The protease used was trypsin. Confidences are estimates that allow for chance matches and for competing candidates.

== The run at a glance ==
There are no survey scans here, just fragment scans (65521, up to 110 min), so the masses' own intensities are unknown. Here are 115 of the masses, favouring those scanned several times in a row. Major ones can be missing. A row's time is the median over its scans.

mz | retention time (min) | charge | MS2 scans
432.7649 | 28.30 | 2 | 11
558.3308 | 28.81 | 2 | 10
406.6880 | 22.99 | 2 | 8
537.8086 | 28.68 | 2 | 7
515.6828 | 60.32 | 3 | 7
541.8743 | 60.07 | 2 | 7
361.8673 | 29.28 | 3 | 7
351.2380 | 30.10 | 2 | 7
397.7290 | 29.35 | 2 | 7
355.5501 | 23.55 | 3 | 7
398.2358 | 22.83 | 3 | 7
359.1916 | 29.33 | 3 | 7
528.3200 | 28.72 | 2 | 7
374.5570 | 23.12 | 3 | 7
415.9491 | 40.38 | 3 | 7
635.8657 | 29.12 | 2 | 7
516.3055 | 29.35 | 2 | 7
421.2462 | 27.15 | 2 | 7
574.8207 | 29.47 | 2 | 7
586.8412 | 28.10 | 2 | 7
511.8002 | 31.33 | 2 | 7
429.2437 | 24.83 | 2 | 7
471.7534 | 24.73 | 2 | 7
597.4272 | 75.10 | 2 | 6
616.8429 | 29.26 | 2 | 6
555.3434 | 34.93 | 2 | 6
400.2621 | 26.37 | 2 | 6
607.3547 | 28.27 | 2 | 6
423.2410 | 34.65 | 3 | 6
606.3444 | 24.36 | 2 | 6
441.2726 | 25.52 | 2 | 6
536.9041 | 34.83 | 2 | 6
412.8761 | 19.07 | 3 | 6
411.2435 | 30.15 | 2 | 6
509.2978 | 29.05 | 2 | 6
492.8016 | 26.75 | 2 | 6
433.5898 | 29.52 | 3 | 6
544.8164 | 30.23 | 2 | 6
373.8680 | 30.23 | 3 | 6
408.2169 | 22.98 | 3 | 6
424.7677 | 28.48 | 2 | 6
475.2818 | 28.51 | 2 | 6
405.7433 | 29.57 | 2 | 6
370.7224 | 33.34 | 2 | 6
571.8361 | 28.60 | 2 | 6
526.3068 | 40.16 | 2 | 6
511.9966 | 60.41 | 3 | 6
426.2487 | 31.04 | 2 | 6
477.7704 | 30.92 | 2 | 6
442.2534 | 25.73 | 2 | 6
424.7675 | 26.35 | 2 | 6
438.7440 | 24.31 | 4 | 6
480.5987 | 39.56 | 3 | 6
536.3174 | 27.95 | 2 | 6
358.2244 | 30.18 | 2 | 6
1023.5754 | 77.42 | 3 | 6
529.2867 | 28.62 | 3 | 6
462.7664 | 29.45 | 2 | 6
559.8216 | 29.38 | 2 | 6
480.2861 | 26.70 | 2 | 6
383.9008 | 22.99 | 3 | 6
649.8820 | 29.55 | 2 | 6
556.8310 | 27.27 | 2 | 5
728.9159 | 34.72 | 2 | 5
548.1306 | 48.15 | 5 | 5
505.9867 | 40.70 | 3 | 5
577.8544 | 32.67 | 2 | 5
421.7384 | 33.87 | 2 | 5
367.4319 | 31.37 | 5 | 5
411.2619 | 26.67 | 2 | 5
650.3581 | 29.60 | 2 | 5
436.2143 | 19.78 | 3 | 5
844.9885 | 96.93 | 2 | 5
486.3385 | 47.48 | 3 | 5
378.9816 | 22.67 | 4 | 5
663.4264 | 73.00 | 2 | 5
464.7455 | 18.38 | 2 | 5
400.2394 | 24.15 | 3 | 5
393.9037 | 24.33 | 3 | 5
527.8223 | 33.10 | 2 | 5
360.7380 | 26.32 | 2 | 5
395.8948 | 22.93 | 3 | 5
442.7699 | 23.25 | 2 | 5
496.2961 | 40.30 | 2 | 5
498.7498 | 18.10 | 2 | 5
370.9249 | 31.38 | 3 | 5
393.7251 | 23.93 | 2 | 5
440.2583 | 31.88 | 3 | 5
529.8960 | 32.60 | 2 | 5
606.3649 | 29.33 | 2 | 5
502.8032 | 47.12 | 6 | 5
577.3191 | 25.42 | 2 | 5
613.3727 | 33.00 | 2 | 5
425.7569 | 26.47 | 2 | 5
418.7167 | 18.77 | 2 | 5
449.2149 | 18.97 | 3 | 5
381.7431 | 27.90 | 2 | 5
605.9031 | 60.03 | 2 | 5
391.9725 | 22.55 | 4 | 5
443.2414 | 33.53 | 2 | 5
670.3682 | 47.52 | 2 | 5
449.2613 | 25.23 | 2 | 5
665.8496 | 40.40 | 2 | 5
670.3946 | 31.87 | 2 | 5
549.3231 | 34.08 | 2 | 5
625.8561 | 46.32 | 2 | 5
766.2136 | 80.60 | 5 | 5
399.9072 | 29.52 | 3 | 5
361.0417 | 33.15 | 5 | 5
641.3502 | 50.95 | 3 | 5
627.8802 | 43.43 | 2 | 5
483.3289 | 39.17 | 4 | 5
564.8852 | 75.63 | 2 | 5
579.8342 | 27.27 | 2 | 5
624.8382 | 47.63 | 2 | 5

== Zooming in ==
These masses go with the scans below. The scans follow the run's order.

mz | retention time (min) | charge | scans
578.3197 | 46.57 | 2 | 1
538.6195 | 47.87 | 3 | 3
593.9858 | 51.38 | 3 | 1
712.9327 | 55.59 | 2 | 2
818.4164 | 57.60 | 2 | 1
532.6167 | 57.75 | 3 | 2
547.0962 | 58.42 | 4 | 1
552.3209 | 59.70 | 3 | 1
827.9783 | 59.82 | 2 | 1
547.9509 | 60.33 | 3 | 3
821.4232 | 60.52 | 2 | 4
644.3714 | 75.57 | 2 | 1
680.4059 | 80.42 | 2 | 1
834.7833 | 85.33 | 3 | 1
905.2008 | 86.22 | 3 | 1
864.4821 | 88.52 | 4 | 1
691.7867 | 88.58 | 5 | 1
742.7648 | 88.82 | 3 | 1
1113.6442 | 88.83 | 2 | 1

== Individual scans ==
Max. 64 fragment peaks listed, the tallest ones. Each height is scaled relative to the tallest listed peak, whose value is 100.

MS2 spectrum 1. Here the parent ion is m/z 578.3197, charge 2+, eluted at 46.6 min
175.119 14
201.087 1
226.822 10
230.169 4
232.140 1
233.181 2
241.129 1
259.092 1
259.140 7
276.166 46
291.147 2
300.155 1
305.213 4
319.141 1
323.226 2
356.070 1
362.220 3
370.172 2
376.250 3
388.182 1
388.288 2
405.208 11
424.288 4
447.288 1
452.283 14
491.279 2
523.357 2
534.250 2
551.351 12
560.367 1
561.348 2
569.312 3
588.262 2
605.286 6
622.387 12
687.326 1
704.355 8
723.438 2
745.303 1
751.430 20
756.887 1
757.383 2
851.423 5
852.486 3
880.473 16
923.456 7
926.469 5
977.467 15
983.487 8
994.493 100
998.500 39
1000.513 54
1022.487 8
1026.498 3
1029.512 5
Matched peaks: y1 175.119, y2 276.166, y3 405.208, y4 534.250, y5 605.286, y6 704.355, b1 452.283, b2 551.351, b3 622.387, b4 751.430, b5 880.473, y2-NH3 259.140, y3-NH3 388.182, y5-NH3 588.262, y6-NH3 687.326, a1 424.288, a2 523.357, a4 723.438, precursor-H2O²⁺ 569.312, internal VAE 300.155, intact tag 305.213
Hits:
#1 [+304.2071]-FVAEETR (99%)

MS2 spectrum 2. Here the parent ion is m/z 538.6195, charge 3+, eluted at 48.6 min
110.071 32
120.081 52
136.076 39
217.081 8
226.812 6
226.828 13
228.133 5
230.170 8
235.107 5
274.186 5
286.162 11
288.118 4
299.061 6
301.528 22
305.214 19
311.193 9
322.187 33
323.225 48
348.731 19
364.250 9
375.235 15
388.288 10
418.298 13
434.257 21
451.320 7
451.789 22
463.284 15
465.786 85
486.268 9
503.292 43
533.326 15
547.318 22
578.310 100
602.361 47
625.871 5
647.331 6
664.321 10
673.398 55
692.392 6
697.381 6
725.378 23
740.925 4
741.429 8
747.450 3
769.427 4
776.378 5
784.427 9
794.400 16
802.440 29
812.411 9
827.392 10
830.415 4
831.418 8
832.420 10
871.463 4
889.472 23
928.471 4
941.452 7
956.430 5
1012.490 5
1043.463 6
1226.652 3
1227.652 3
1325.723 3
Matched peaks: y2 274.186, y3 375.235, y4 503.292, y5 602.361, y6 673.398, y7 802.440, y8 889.472, b2 463.284, b3 578.310, b4 725.378, b5 812.411, b6 941.452, b7 1012.490, y4-NH3 486.268, y7-H2O 784.427, y8-H2O 871.463, b5-H2O 794.400, a1 364.250, a4 697.381, internal SE 217.081, internal VQ 228.133, internal FS 235.107, internal SEA 288.118, F immonium 120.081, intact tag 305.214
Hits:
#1 [+304.2071]-SADFSEAVQTVR (99%)

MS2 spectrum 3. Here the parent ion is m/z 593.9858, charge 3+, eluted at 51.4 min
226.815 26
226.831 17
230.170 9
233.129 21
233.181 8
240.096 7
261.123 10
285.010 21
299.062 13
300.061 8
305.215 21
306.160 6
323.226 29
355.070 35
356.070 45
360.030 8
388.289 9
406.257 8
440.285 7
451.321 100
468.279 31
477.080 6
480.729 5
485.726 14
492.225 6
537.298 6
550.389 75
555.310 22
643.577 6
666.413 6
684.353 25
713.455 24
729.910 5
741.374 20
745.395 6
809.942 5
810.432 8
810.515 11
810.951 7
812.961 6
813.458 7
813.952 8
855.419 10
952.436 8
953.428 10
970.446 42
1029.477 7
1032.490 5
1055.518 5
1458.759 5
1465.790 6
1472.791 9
Matched peaks: y1 451.321, y2 550.389, y3 713.455, b1 468.279, b2 555.310, b3 684.353, b4 741.374, b5 855.419, b6 970.446, b2-H2O 537.298, b6-H2O 952.436, b6-NH3 953.428, a1 440.285, internal PY-CO 233.129, internal PY 261.123, intact tag 305.215
Hits:
#1 [+304.2071]-YSEGNDPYVK[+304.2071] (99%)

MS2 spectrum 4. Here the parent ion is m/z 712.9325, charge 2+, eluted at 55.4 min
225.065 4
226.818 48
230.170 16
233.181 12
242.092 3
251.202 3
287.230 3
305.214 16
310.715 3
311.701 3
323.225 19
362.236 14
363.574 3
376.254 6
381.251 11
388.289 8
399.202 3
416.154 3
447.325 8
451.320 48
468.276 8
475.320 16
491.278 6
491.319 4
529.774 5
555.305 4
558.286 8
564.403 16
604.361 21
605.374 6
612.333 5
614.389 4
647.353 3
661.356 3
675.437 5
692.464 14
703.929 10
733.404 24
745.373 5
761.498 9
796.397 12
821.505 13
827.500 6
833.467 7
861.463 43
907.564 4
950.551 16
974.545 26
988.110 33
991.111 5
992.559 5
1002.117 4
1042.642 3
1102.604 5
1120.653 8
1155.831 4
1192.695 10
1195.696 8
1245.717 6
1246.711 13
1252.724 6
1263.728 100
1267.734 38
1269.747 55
Matched peaks: y1 451.320, y2 564.403, y3 692.464, y4 821.505, y5 950.551, b1 362.236, b2 475.320, b3 604.361, b4 733.404, b5 861.463, b6 974.545, y3-NH3 675.437, a2 447.325, a5 833.467, precursor-H2O²⁺ 703.929, intact tag 305.214
Hits:
#1 [+304.2071]-GIQ[+0.9840]EQLK[+304.2071] (99%)

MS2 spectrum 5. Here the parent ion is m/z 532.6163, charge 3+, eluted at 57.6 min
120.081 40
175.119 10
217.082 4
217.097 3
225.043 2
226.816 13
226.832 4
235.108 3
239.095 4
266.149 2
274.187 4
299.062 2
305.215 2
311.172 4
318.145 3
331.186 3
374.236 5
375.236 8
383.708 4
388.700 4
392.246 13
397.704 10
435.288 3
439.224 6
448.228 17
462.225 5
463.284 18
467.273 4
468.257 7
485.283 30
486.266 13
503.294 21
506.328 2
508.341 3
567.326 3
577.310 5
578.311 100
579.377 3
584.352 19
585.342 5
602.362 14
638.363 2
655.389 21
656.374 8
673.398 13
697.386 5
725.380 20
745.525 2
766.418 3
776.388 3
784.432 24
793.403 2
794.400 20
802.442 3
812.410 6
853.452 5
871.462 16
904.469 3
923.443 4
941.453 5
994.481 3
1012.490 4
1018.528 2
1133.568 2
Against scan 2, the neutral mass is about 18.01 Da lighter. Shared peaks include that scan's b3, b4, y2, y3, y4, y5, y6 and y7. Moved by the same mass: scan 2's b5 to 794.400, b6 to 923.443, b7 to 994.481, y8 to 871.462.
Matched peaks: y1 175.119, y2 274.187, y3 375.236, y4 503.294, y5 602.362, y6 673.398, y7 802.442, y8 871.462, y9 1018.528, y10 1133.568, b1 392.246, b2 463.284, b3 578.311, b4 725.380, b5 794.400, b6 923.443, b7 994.481, y4-H2O 485.283, y4-NH3 486.266, y5-H2O 584.352, y5-NH3 585.342, y6-H2O 655.389, y6-NH3 656.374, y7-H2O 784.432, y8-H2O 853.452, b5-H2O 776.388, a2 435.288, a4 697.386, internal FS[-18.0106] 217.097, F immonium 120.081, intact tag 305.215
Hits:
#1 [+304.2071]-SADFS[-18.0106]EAVQTVR (50%)
#2 [+304.2071]-SADFSEAVQT[-18.0106]VR (15%)
#3 [+304.2071]-SADFSE[-18.0106]AVQTVR (10%)
#4 anything else (25%)
Too few site-determining ions to place the modification firmly.

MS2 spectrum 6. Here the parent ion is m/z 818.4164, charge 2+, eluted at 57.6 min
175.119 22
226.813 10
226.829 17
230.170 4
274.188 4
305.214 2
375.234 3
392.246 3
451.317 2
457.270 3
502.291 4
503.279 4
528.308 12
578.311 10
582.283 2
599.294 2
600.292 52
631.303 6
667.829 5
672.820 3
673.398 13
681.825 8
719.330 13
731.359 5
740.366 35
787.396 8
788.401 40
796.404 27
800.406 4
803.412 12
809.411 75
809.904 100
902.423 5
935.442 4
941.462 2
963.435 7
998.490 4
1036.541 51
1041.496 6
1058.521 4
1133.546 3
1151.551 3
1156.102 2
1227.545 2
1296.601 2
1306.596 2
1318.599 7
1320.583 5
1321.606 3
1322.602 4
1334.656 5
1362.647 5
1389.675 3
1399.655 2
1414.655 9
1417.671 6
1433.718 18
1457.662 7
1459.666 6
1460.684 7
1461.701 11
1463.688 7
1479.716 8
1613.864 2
Relative to scan 2, the neutral mass is about 21.98 Da heavier. The peaks in common include scan 2's y2, y3 and y6. Moved by the same mass: that scan's b3 to 600.292, b6 to 963.435.
Matched peaks: y1 175.119, y2 274.188, y3 375.234, y6 673.398, y9 1036.541, b1 392.246, b3 600.292, b6 963.435, b8 1133.546, b10 1362.647, b3-H2O 582.283, a6 935.442, a10 1334.656, precursor-H2O²⁺ 809.411, precursor-NH3²⁺ 809.904, intact tag 305.214
Hits:
#1 [+304.2071]-SADFSEAVQTVR with a sodium ion in place of a proton (+21.982 Da); the site is not settled (90%)

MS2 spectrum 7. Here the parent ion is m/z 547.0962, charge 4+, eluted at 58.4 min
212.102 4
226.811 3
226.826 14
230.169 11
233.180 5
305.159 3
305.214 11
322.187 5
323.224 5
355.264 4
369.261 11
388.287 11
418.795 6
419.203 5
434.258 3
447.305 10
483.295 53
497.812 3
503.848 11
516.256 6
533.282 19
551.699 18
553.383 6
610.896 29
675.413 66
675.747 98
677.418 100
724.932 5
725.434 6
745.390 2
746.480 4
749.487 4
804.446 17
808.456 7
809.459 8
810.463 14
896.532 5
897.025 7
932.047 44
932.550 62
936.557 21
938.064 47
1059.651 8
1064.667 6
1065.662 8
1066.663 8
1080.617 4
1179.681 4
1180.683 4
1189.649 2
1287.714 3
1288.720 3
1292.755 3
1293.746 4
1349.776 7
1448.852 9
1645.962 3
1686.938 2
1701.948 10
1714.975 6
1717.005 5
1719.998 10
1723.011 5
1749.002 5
Matched peaks: y2 322.187, y4 533.282, y5²⁺ 483.295, y6 1080.617, y7 1179.681, y8 1292.755, y9 1349.776, y10 1448.852, y10²⁺ 724.932, b1²⁺ 369.261, b2²⁺ 418.795, b3²⁺ 447.305, b4²⁺ 503.848, b5²⁺ 553.383, b6²⁺ 610.896, b7³⁺ 551.699, y2-NH3 305.159, y3-NH3 419.203, y4-NH3 516.256, intact tag 305.214, y10²⁺ M+1 725.434, y7 M+1 1180.683
Hits:
#1 [+304.2071]-K[+304.2071]VGLVDK[+304.2071]PNFR (99%)

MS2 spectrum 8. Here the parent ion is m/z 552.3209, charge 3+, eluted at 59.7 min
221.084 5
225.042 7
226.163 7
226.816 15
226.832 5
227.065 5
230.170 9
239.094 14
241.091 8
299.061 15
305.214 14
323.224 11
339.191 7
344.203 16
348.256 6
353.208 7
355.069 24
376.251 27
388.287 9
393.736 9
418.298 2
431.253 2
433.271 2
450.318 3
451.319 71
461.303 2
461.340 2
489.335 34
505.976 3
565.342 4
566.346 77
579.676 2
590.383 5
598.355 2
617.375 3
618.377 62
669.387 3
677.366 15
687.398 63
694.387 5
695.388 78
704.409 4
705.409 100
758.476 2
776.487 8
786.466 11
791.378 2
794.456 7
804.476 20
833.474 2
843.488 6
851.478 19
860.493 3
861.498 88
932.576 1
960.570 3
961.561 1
Matched peaks: y1 451.319, y1²⁺ 226.163, y2 566.346, y3 695.388, y4 794.456, y5 851.478, b1 376.251, b2 489.335, b3 618.377, b4 705.409, b5 804.476, b6 861.498, b7 960.570, y3-H2O²⁺ 339.191, y5-H2O 833.474, b4-H2O 687.398, b5-H2O 786.466, b6-H2O 843.488, a1 348.256, a2 461.340, a3 590.383, a5 776.487, a7 932.576, intact tag 305.214
Hits:
#1 [+304.2071]-ALESVGVEDK[+304.2071] (99%)

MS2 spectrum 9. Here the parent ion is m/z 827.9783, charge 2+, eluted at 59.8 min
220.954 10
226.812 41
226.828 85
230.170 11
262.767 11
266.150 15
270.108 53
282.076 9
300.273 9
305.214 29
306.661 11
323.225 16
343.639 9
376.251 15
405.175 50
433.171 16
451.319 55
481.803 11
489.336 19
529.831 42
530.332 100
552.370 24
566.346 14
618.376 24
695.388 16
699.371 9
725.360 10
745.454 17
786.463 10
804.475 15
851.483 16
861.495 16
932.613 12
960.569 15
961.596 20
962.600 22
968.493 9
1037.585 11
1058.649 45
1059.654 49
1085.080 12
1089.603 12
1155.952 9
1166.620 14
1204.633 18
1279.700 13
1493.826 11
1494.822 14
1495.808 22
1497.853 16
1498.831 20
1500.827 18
Same neutral mass as scan 8, in a different charge state and at about the same time. Recurring here: scan 8's b3, b5, b6, b7, y1, y2, y3 and y5.
Matched peaks: y1 451.319, y2 566.346, y3 695.388, y5 851.483, y7 1037.585, y8 1166.620, y9 1279.700, b1 376.251, b2 489.336, b3 618.376, b5 804.475, b6 861.495, b7 960.569, b8 1089.603, b9 1204.633, b5-H2O 786.463, intact tag 305.214
Hits:
#1 [+304.2071]-ALESVGVEDK[+304.2071] (99%)

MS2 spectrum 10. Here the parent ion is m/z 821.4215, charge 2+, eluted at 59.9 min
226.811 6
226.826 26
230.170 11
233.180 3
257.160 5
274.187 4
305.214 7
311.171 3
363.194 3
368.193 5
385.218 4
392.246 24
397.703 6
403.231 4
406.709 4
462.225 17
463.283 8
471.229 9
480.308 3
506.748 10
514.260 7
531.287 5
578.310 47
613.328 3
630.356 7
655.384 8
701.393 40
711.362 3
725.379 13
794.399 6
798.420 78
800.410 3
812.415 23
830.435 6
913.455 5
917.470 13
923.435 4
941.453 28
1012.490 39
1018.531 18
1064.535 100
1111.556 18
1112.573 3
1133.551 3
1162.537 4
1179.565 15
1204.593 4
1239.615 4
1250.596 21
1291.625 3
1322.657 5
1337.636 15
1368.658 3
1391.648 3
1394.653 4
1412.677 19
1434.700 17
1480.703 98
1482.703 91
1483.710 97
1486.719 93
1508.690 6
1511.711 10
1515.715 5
Against scan 2, the neutral mass is about 27.99 Da heavier. Shared peaks include that scan's b2, b3, b4, b5, b6, b7 and y2. Moved by the same mass: scan 2's y3 to 403.231, y4 to 531.287, y5 to 630.356, y6 to 701.393, y7 to 830.435.
Matched peaks: y2 274.187, y3 403.231, y4 531.287, y5 630.356, y6 701.393, y7 830.435, y8 917.470, y9 1064.535, y10 1179.565, y11 1250.596, b1 392.246, b2 463.283, b3 578.310, b4 725.379, b5 812.415, b6 941.453, b7 1012.490, b8 1111.556, b9 1239.615, b10 1368.658, y2-NH3 257.160, y3-H2O 385.218, y4-NH3 514.260, y5-NH3 613.328, y10-NH3 1162.537, b5-H2O 794.399, b6-H2O 923.435, a6 913.455, intact tag 305.214
Hits:
#1 [+304.2071]-SADFSEAVQT[+27.9949]VR (90%)

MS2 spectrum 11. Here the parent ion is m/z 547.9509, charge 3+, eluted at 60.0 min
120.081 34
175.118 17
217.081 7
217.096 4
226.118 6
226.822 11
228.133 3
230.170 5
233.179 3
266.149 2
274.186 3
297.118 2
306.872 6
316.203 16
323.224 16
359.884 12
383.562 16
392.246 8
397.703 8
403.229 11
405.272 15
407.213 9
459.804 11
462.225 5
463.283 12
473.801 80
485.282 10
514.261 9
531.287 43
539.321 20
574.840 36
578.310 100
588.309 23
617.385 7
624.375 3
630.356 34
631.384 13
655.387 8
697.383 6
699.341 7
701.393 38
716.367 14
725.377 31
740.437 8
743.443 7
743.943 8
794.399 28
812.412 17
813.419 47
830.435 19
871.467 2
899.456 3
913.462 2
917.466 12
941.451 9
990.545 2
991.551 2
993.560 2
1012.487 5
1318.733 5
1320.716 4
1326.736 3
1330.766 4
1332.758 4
Same neutral mass as scan 10, at another charge and at about the same time. The peaks in common include that scan's b7, y2, y3, y4, y5, y6, y7 and y8.
Matched peaks: y1 175.118, y2 274.186, y3 403.229, y4 531.287, y4²⁺ 266.149, y5 630.356, y6 701.393, y7 830.435, y8 917.466, b1 392.246, b2 463.283, b3 578.310, b4 725.377, b5 812.412, b6 941.451, b7 1012.487, y4-NH3 514.261, y8-H2O 899.456, b5-H2O 794.399, a4 697.383, a6 913.462, internal SE 217.081, internal VQ 228.133, F immonium 120.081
Hits:
#1 [+304.2071]-SADFSEAVQT[+27.9949]VR (90%)

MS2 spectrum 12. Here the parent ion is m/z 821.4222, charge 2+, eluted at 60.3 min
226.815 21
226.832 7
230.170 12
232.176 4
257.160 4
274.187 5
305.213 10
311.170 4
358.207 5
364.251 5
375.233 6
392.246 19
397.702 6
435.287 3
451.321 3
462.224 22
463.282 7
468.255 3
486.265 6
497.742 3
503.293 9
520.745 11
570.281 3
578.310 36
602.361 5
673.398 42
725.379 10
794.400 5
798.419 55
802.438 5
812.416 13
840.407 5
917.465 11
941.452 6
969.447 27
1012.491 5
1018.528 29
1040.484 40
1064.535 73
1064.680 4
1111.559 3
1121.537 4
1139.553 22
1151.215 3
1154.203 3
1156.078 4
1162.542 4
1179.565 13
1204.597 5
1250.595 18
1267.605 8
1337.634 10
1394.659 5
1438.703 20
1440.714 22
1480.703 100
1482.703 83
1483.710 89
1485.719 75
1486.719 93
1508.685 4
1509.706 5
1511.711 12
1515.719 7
The same neutral mass as scan 11, at another charge and at about the same time. A modification may sit on another residue here, which would move the fragments between the two sites. Recurring here: that scan's b1, b2, b3, b4, y2 and y8.
Matched peaks: y2 274.187, y3 375.233, y4 503.293, y5 602.361, y6 673.398, y7 802.438, y8 917.465, y9 1064.535, y10 1179.565, y11 1250.595, b1 392.246, b2 463.282, b3 578.310, b4 725.379, b5 840.407, b6 969.447, b7 1040.484, b8 1139.553, b9 1267.605, y2-NH3 257.160, y3-NH3 358.207, y4-NH3 486.265, y10-NH3 1162.542, b8-H2O 1121.537, a1 364.251, a2 435.287, a6 941.452, a7 1012.491, a8 1111.559, precursor-H2O²⁺ 812.416, intact tag 305.213
Hits:
#1 [+304.2071]-SADFS[+27.9949]EAVQTVR (85%)
#2 anything else (15%)

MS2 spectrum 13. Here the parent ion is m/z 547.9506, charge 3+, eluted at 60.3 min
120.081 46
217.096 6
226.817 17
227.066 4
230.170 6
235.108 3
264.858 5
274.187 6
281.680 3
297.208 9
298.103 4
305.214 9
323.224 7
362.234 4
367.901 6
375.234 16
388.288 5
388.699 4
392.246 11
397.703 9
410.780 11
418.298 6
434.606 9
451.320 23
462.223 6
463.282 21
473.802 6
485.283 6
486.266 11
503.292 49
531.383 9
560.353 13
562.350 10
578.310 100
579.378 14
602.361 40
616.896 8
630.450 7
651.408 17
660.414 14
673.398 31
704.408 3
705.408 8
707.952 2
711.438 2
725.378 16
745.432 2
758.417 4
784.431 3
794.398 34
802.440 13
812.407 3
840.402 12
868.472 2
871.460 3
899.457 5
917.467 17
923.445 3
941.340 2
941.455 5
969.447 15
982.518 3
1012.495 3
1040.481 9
The same neutral mass as scan 12, at another charge and at about the same time. Recurring here: that scan's b7, y2, y3, y4, y5, y6, y7 and y8.
Matched peaks: y2 274.187, y3 375.234, y4 503.292, y5 602.361, y6 673.398, y7 802.440, y8 917.467, b1 392.246, b2 463.282, b3 578.310, b4 725.378, b5 840.402, b6 969.447, b7 1040.481, y4-H2O 485.283, y4-NH3 486.266, y7-H2O 784.431, y8-H2O 899.457, a5 812.407, a6 941.455, a7 1012.495, F immonium 120.081, intact tag 305.214
Hits:
#1 [+304.2071]-SADFS[+27.9949]EAVQTVR (90%)

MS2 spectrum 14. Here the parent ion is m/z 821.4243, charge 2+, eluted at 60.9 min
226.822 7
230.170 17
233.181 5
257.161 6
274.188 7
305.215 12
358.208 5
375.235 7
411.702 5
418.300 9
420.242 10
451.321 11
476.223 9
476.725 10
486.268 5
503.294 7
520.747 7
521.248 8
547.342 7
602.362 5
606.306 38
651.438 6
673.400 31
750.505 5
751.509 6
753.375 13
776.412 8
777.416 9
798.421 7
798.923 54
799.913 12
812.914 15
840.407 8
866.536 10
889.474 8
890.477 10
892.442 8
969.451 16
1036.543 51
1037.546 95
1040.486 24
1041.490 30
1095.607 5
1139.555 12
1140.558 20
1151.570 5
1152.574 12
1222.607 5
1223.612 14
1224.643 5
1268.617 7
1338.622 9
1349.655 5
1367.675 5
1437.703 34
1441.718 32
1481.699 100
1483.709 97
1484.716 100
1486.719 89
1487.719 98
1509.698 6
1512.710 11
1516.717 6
Same neutral mass as scan 13, at another charge. A modification may sit on another residue here, which would move the fragments between the two sites. Recurring here: that scan's b5, b6, b7, y2, y3, y4, y5 and y6.
Matched peaks: y2 274.188, y3 375.235, y4 503.294, y5 602.362, y6 673.400, y8 889.474, y9 1036.543, y10 1151.570, y11 1222.607, b1 420.242, b3 606.306, b4 753.375, b5 840.407, b6 969.451, b7 1040.486, b8 1139.555, y2-NH3 257.161, y3-NH3 358.208, y4-NH3 486.268, precursor-NH3²⁺ 812.914, intact tag 305.215, b7 M+1 1041.490
Hits:
#1 [+304.2071]-S[+27.9949]ADFSEAVQTVR (90%)

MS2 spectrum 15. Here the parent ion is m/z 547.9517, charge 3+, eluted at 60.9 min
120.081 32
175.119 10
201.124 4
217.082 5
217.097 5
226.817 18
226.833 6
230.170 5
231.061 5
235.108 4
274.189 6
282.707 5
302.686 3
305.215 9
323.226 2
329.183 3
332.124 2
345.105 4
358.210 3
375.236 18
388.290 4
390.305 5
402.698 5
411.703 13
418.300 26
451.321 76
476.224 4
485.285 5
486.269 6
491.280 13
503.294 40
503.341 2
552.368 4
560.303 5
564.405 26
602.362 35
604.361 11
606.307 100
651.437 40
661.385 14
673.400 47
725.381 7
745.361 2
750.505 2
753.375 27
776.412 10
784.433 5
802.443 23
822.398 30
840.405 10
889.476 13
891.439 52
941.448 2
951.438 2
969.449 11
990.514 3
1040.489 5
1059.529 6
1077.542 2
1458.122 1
Same neutral mass as scan 14, at another charge and at about the same time. Shared peaks include scan 14's b6, b7, y2, y3, y4, y5, y6 and y8.
Matched peaks: y1 175.119, y2 274.189, y3 375.236, y4 503.294, y5 602.362, y6 673.400, y7 802.443, y8 889.476, b2 491.280, b3 606.307, b4 753.375, b5 840.405, b6 969.449, b7 1040.489, y3-NH3 358.210, y4-H2O 485.285, y4-NH3 486.269, y7-H2O 784.433, b5-H2O 822.398, b6-H2O 951.438, a4 725.381, a6 941.448, internal TV 201.124, internal SE 217.082, internal FS-H2O 217.097, internal FS 235.108, internal VQT 329.183, F immonium 120.081, intact tag 305.215
Hits:
#1 [+304.2071]-S[+27.9949]ADFSEAVQTVR (90%)

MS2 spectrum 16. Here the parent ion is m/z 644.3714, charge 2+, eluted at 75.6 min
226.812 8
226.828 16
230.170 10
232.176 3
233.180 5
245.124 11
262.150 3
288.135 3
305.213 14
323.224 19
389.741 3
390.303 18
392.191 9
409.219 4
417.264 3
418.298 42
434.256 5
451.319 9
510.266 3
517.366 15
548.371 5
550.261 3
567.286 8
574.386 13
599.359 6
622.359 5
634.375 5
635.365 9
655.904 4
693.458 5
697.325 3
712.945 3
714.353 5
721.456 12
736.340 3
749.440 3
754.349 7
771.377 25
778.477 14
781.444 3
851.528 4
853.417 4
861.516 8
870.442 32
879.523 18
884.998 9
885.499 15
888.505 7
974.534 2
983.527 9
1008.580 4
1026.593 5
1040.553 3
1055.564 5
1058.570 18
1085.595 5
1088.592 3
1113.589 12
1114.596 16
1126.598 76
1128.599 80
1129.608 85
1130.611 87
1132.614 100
Matched peaks: y2 262.150, y3 409.219, y4 510.266, y5 567.286, y6 714.353, y7 771.377, y8 870.442, b1 418.298, b2 517.366, b3 574.386, b4 721.456, b5 778.477, b6 879.523, b7 1026.593, y2-NH3 245.124, y3-NH3 392.191, y5-NH3 550.261, y6-NH3 697.325, y7-NH3 754.349, y8-NH3 853.417, b6-H2O 861.516, b7-H2O 1008.580, a1 390.303, a4 693.458, a6 851.528, precursor-H2O²⁺ 635.365, intact tag 305.213
Hits:
#1 [+304.2071]-LVGFGTFSR (99%)

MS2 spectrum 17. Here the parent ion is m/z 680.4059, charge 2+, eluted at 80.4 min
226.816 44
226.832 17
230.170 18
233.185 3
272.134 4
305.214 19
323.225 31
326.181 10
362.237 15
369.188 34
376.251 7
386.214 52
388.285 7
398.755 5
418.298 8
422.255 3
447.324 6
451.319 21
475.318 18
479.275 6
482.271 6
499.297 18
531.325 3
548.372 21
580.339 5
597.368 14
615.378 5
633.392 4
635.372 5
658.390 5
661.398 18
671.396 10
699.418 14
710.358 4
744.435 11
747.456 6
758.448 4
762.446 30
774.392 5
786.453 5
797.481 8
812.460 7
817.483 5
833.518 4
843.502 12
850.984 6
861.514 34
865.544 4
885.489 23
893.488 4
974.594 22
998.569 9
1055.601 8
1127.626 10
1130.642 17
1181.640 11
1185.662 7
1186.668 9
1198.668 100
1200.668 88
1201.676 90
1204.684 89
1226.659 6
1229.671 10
Matched peaks: y4 386.214, y5 499.297, y7 699.418, y8 885.489, y9 998.569, b1 362.237, b2 475.318, b3 661.398, b4 762.446, b5 861.514, b6 974.594, y3-NH3 272.134, y4-NH3 369.188, y5-NH3 482.271, b4-H2O 744.435, b5-H2O 843.502, a2 447.324, a5 833.518, precursor-H2O²⁺ 671.396, intact tag 305.214
Hits:
#1 [+304.2071]-GLWTVLPGGR (99%)

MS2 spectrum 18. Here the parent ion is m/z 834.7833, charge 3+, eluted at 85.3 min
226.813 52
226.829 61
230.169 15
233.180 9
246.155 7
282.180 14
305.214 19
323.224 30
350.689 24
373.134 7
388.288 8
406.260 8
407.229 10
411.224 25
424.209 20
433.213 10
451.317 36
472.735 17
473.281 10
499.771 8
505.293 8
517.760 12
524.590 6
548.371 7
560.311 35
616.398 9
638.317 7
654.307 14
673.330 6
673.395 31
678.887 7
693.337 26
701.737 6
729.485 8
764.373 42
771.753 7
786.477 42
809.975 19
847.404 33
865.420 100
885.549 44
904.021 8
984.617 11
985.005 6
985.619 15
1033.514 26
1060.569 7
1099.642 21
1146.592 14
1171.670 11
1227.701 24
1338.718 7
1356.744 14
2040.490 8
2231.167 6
Matched peaks: y2 246.155, y5 473.281, y6 560.311, y7 673.395, y8 786.477, y9 885.549, y10 984.617, y11 1099.642, y13 1227.701, y14 1356.744, b4 693.337, b5 764.373, b6 865.420, b8 1033.514, b9 1146.592, b6-H2O 847.404, internal PAL 282.180, internal GEDA 373.134, internal PALE 411.224, intact tag 305.214
Hits:
#1 [+304.2071]-SGEDATPALEGADVVLISAGVAR (99%)

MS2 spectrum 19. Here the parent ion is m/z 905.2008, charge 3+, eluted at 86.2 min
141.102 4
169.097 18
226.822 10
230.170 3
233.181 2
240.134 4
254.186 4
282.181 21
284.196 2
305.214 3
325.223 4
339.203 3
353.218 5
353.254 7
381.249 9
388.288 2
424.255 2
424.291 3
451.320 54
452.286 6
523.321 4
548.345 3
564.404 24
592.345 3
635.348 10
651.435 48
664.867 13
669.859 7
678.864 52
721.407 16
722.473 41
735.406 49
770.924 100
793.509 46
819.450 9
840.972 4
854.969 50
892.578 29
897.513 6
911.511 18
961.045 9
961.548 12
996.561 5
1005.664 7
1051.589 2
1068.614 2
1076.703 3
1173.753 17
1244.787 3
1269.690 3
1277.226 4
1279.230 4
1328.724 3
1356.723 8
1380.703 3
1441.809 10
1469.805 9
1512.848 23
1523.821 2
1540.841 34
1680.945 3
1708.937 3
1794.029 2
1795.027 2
Matched peaks: y1 451.320, y2 564.404, y3 651.435, y4 722.473, y5 793.509, y6 892.578, y7 1005.664, y8 1076.703, y9 1173.753, y10 1244.787, b2 548.345, b6 1068.614, b8 1269.690, b8²⁺ 635.348, b9 1356.723, b9²⁺ 678.864, b10 1469.805, b10²⁺ 735.406, b11 1540.841, b11²⁺ 770.924, b12²⁺ 819.450, b13 1708.937, b13²⁺ 854.969, b14²⁺ 911.511, b15²⁺ 961.045, b16²⁺ 996.561, b6-NH3 1051.589, b9-H2O²⁺ 669.859, b11-NH3 1523.821, a9 1328.724, a10 1441.809, a11 1512.848, a13 1680.945, internal AP-CO 141.102, internal AP 169.097, internal APA 240.134, internal LAP 282.181, internal AIV 284.196, internal LAPA 353.218, internal PAIV 381.249, internal PAIVA 452.286, internal PAIVAA 523.321, intact tag 305.214, b15²⁺ M+1 961.548
Hits:
#1 [+304.2071]-SRPYLFSNSLAPAIVAASIK[+304.2071] (50%)
#2 [+304.2071]-SRPYLFSNSLAPAIVAASLK[+304.2071] (50%)
Leucine and isoleucine cannot be told apart here.

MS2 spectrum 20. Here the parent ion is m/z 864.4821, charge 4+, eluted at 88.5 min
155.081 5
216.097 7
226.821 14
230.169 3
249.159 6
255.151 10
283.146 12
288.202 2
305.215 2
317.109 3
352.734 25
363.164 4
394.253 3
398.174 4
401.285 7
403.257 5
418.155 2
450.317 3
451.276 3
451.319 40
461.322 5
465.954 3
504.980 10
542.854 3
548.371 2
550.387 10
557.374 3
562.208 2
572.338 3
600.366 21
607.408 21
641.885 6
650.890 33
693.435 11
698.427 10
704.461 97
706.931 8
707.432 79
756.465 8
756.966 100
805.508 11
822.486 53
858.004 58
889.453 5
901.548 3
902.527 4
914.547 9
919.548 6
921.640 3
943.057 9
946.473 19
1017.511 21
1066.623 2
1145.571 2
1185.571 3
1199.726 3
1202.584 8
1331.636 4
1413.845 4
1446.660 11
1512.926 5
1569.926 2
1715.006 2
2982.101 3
Matched peaks: y1 451.319, y2 550.387, y3 607.408, y4 704.461, y4²⁺ 352.734, y5 805.508, y5²⁺ 403.257, y6 919.548, y7 1066.623, b3 921.640, b3²⁺ 461.322, b4²⁺ 542.854, b5 1199.726, b5²⁺ 600.366, b6²⁺ 650.890, b7 1413.845, b7²⁺ 707.432, b8 1512.926, b8²⁺ 756.966, b9²⁺ 822.486, b10 1715.006, b10²⁺ 858.004, b11²⁺ 914.547, b12²⁺ 943.057, y5-H2O²⁺ 394.253, y6-H2O 901.548, y6-NH3 902.527, y6-H2O²⁺ 451.276, b6-H2O²⁺ 641.885, b7-H2O²⁺ 698.427, internal PG 155.081, internal NT 216.097, internal SND 317.109, internal FNT 363.164, internal TSND 418.155, intact tag 305.215
Hits:
#1 [+304.2071]-K[+304.2071]IAYDTLVMALGSTSNDFNTPGVK[+304.2071] (99%)

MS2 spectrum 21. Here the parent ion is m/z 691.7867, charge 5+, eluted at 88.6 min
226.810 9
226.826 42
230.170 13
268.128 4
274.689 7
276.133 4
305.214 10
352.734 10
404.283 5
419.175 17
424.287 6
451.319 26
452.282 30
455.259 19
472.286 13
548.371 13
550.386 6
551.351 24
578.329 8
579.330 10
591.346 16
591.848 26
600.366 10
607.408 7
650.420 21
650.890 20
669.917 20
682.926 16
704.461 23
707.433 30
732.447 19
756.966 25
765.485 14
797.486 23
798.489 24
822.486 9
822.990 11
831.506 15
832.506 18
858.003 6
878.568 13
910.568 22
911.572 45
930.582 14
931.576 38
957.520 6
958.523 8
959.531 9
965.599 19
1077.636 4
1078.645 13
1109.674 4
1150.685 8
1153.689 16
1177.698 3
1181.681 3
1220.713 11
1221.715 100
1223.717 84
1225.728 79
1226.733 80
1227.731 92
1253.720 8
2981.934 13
Same neutral mass as scan 20, at another charge and at about the same time. Recurring here: that scan's b8²⁺, b9²⁺, b10²⁺, y1, y2, y3, y4 and y4²⁺.
Matched peaks: y1 451.319, y2 550.386, y3 607.408, y4 704.461, y4²⁺ 352.734, b5²⁺ 600.366, b6²⁺ 650.890, b7²⁺ 707.433, b8²⁺ 756.966, b9²⁺ 822.486, b10²⁺ 858.003, b5-NH3²⁺ 591.848, intact tag 305.214, b9²⁺ M+1 822.990
Hits:
#1 [+304.2071]-K[+304.2071]IAYDTLVMALGSTSNDFNTPGVK[+304.2071] (90%)
Looks chimeric with: [+304.2071]-FVVFLPTVR (2+), giving y4 472.286, b2 551.351, b3 650.420, b4 797.486, y7 831.506, b5 910.568

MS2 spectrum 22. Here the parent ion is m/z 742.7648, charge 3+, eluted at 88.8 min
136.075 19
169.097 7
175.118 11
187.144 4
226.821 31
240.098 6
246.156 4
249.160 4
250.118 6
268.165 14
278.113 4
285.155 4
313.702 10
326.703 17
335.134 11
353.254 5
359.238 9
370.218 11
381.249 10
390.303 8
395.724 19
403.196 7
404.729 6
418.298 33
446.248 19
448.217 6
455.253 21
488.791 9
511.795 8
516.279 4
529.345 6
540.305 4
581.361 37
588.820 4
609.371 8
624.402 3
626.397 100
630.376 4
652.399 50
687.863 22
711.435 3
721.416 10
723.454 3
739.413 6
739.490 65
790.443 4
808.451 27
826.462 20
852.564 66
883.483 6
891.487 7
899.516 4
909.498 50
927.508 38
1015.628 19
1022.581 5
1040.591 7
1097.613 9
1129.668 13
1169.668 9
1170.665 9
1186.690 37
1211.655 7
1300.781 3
Matched peaks: y1 175.118, y2 246.156, y3 359.238, y5 529.345, y6 626.397, y6²⁺ 313.702, y8 852.564, y9 1015.628, y10 1129.668, y11 1186.690, b1 418.298, b2 581.361, b3 652.399, b5 826.462, b6 927.508, b7 1040.591, b8 1097.613, b9 1211.655, y6-NH3 609.371, y11-NH3 1169.668, b4-H2O 721.416, b5-H2O 808.451, b6-H2O 909.498, b7-H2O 1022.581, a1 390.303, a3 624.402, a6 899.516, internal PA 169.097, internal NY-CO 250.118, internal PAV 268.165, internal NY 278.113, internal IGN 285.155, internal GNY 335.134, internal LPAV 381.249, internal IGNY 448.217, Y immonium 136.075, y11-NH3 M+1 1170.665
Hits:
#1 [+304.2071]-IYASSTIGNYILPAVIAR (99%)

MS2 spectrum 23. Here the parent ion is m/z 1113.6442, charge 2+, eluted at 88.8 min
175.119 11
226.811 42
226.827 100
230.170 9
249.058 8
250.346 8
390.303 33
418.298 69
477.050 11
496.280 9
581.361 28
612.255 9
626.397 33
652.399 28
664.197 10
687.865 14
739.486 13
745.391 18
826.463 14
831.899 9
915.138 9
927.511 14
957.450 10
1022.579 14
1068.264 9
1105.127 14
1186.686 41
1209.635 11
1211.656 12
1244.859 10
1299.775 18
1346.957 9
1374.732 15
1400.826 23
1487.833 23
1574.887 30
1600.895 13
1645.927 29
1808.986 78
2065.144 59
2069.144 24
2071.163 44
Same neutral mass as scan 22, in a different charge state and at about the same time. Recurring here: that scan's b2, b3, b5, b6, b9, y1, y6 and y11.
Matched peaks: y1 175.119, y6 626.397, y7 739.486, y11 1186.686, y12 1299.775, y13 1400.826, y15 1574.887, y16 1645.927, y17 1808.986, b1 418.298, b2 581.361, b3 652.399, b5 826.463, b6 927.511, b9 1211.656, b10 1374.732, b12 1600.895, b7-H2O 1022.579, a1 390.303, precursor-NH3²⁺ 1105.127
Hits:
#1 [+304.2071]-IYASSTIGNYILPAVIAR (99%)

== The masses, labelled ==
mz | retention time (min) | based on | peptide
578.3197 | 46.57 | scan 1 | [+304.2071]-FVAEETR
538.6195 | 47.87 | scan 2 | [+304.2071]-SADFSEAVQTVR
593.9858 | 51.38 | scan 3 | [+304.2071]-YSEGNDPYVK[+304.2071]
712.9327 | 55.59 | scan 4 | [+304.2071]-GIQ[+0.9840]EQLK[+304.2071]
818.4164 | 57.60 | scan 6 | [+304.2071]-SADFSEAVQTVR, carrying a sodium ion in place of a proton (+21.982 Da) at an undetermined site
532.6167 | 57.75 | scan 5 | [+304.2071]-SADFS[-18.0106]EAVQTVR (uncertain)
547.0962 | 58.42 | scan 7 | [+304.2071]-K[+304.2071]VGLVDK[+304.2071]PNFR
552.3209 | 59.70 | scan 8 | [+304.2071]-ALESVGVEDK[+304.2071]
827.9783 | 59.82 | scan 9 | [+304.2071]-ALESVGVEDK[+304.2071]
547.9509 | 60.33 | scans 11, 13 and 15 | [+304.2071]-SADFS[+27.9949]EAVQTVR
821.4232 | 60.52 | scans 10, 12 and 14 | [+304.2071]-S[+27.9949]ADFSEAVQTVR
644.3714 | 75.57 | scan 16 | [+304.2071]-LVGFGTFSR
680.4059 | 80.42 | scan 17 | [+304.2071]-GLWTVLPGGR
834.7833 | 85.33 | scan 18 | [+304.2071]-SGEDATPALEGADVVLISAGVAR
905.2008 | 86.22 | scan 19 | [+304.2071]-SRPYLFSNSLAPAIVAASIK[+304.2071] (I or L uncertain)
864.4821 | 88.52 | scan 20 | [+304.2071]-K[+304.2071]IAYDTLVMALGSTSNDFNTPGVK[+304.2071]
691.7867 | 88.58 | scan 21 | [+304.2071]-K[+304.2071]IAYDTLVMALGSTSNDFNTPGVK[+304.2071]
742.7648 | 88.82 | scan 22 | [+304.2071]-IYASSTIGNYILPAVIAR
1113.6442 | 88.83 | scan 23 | [+304.2071]-IYASSTIGNYILPAVIAR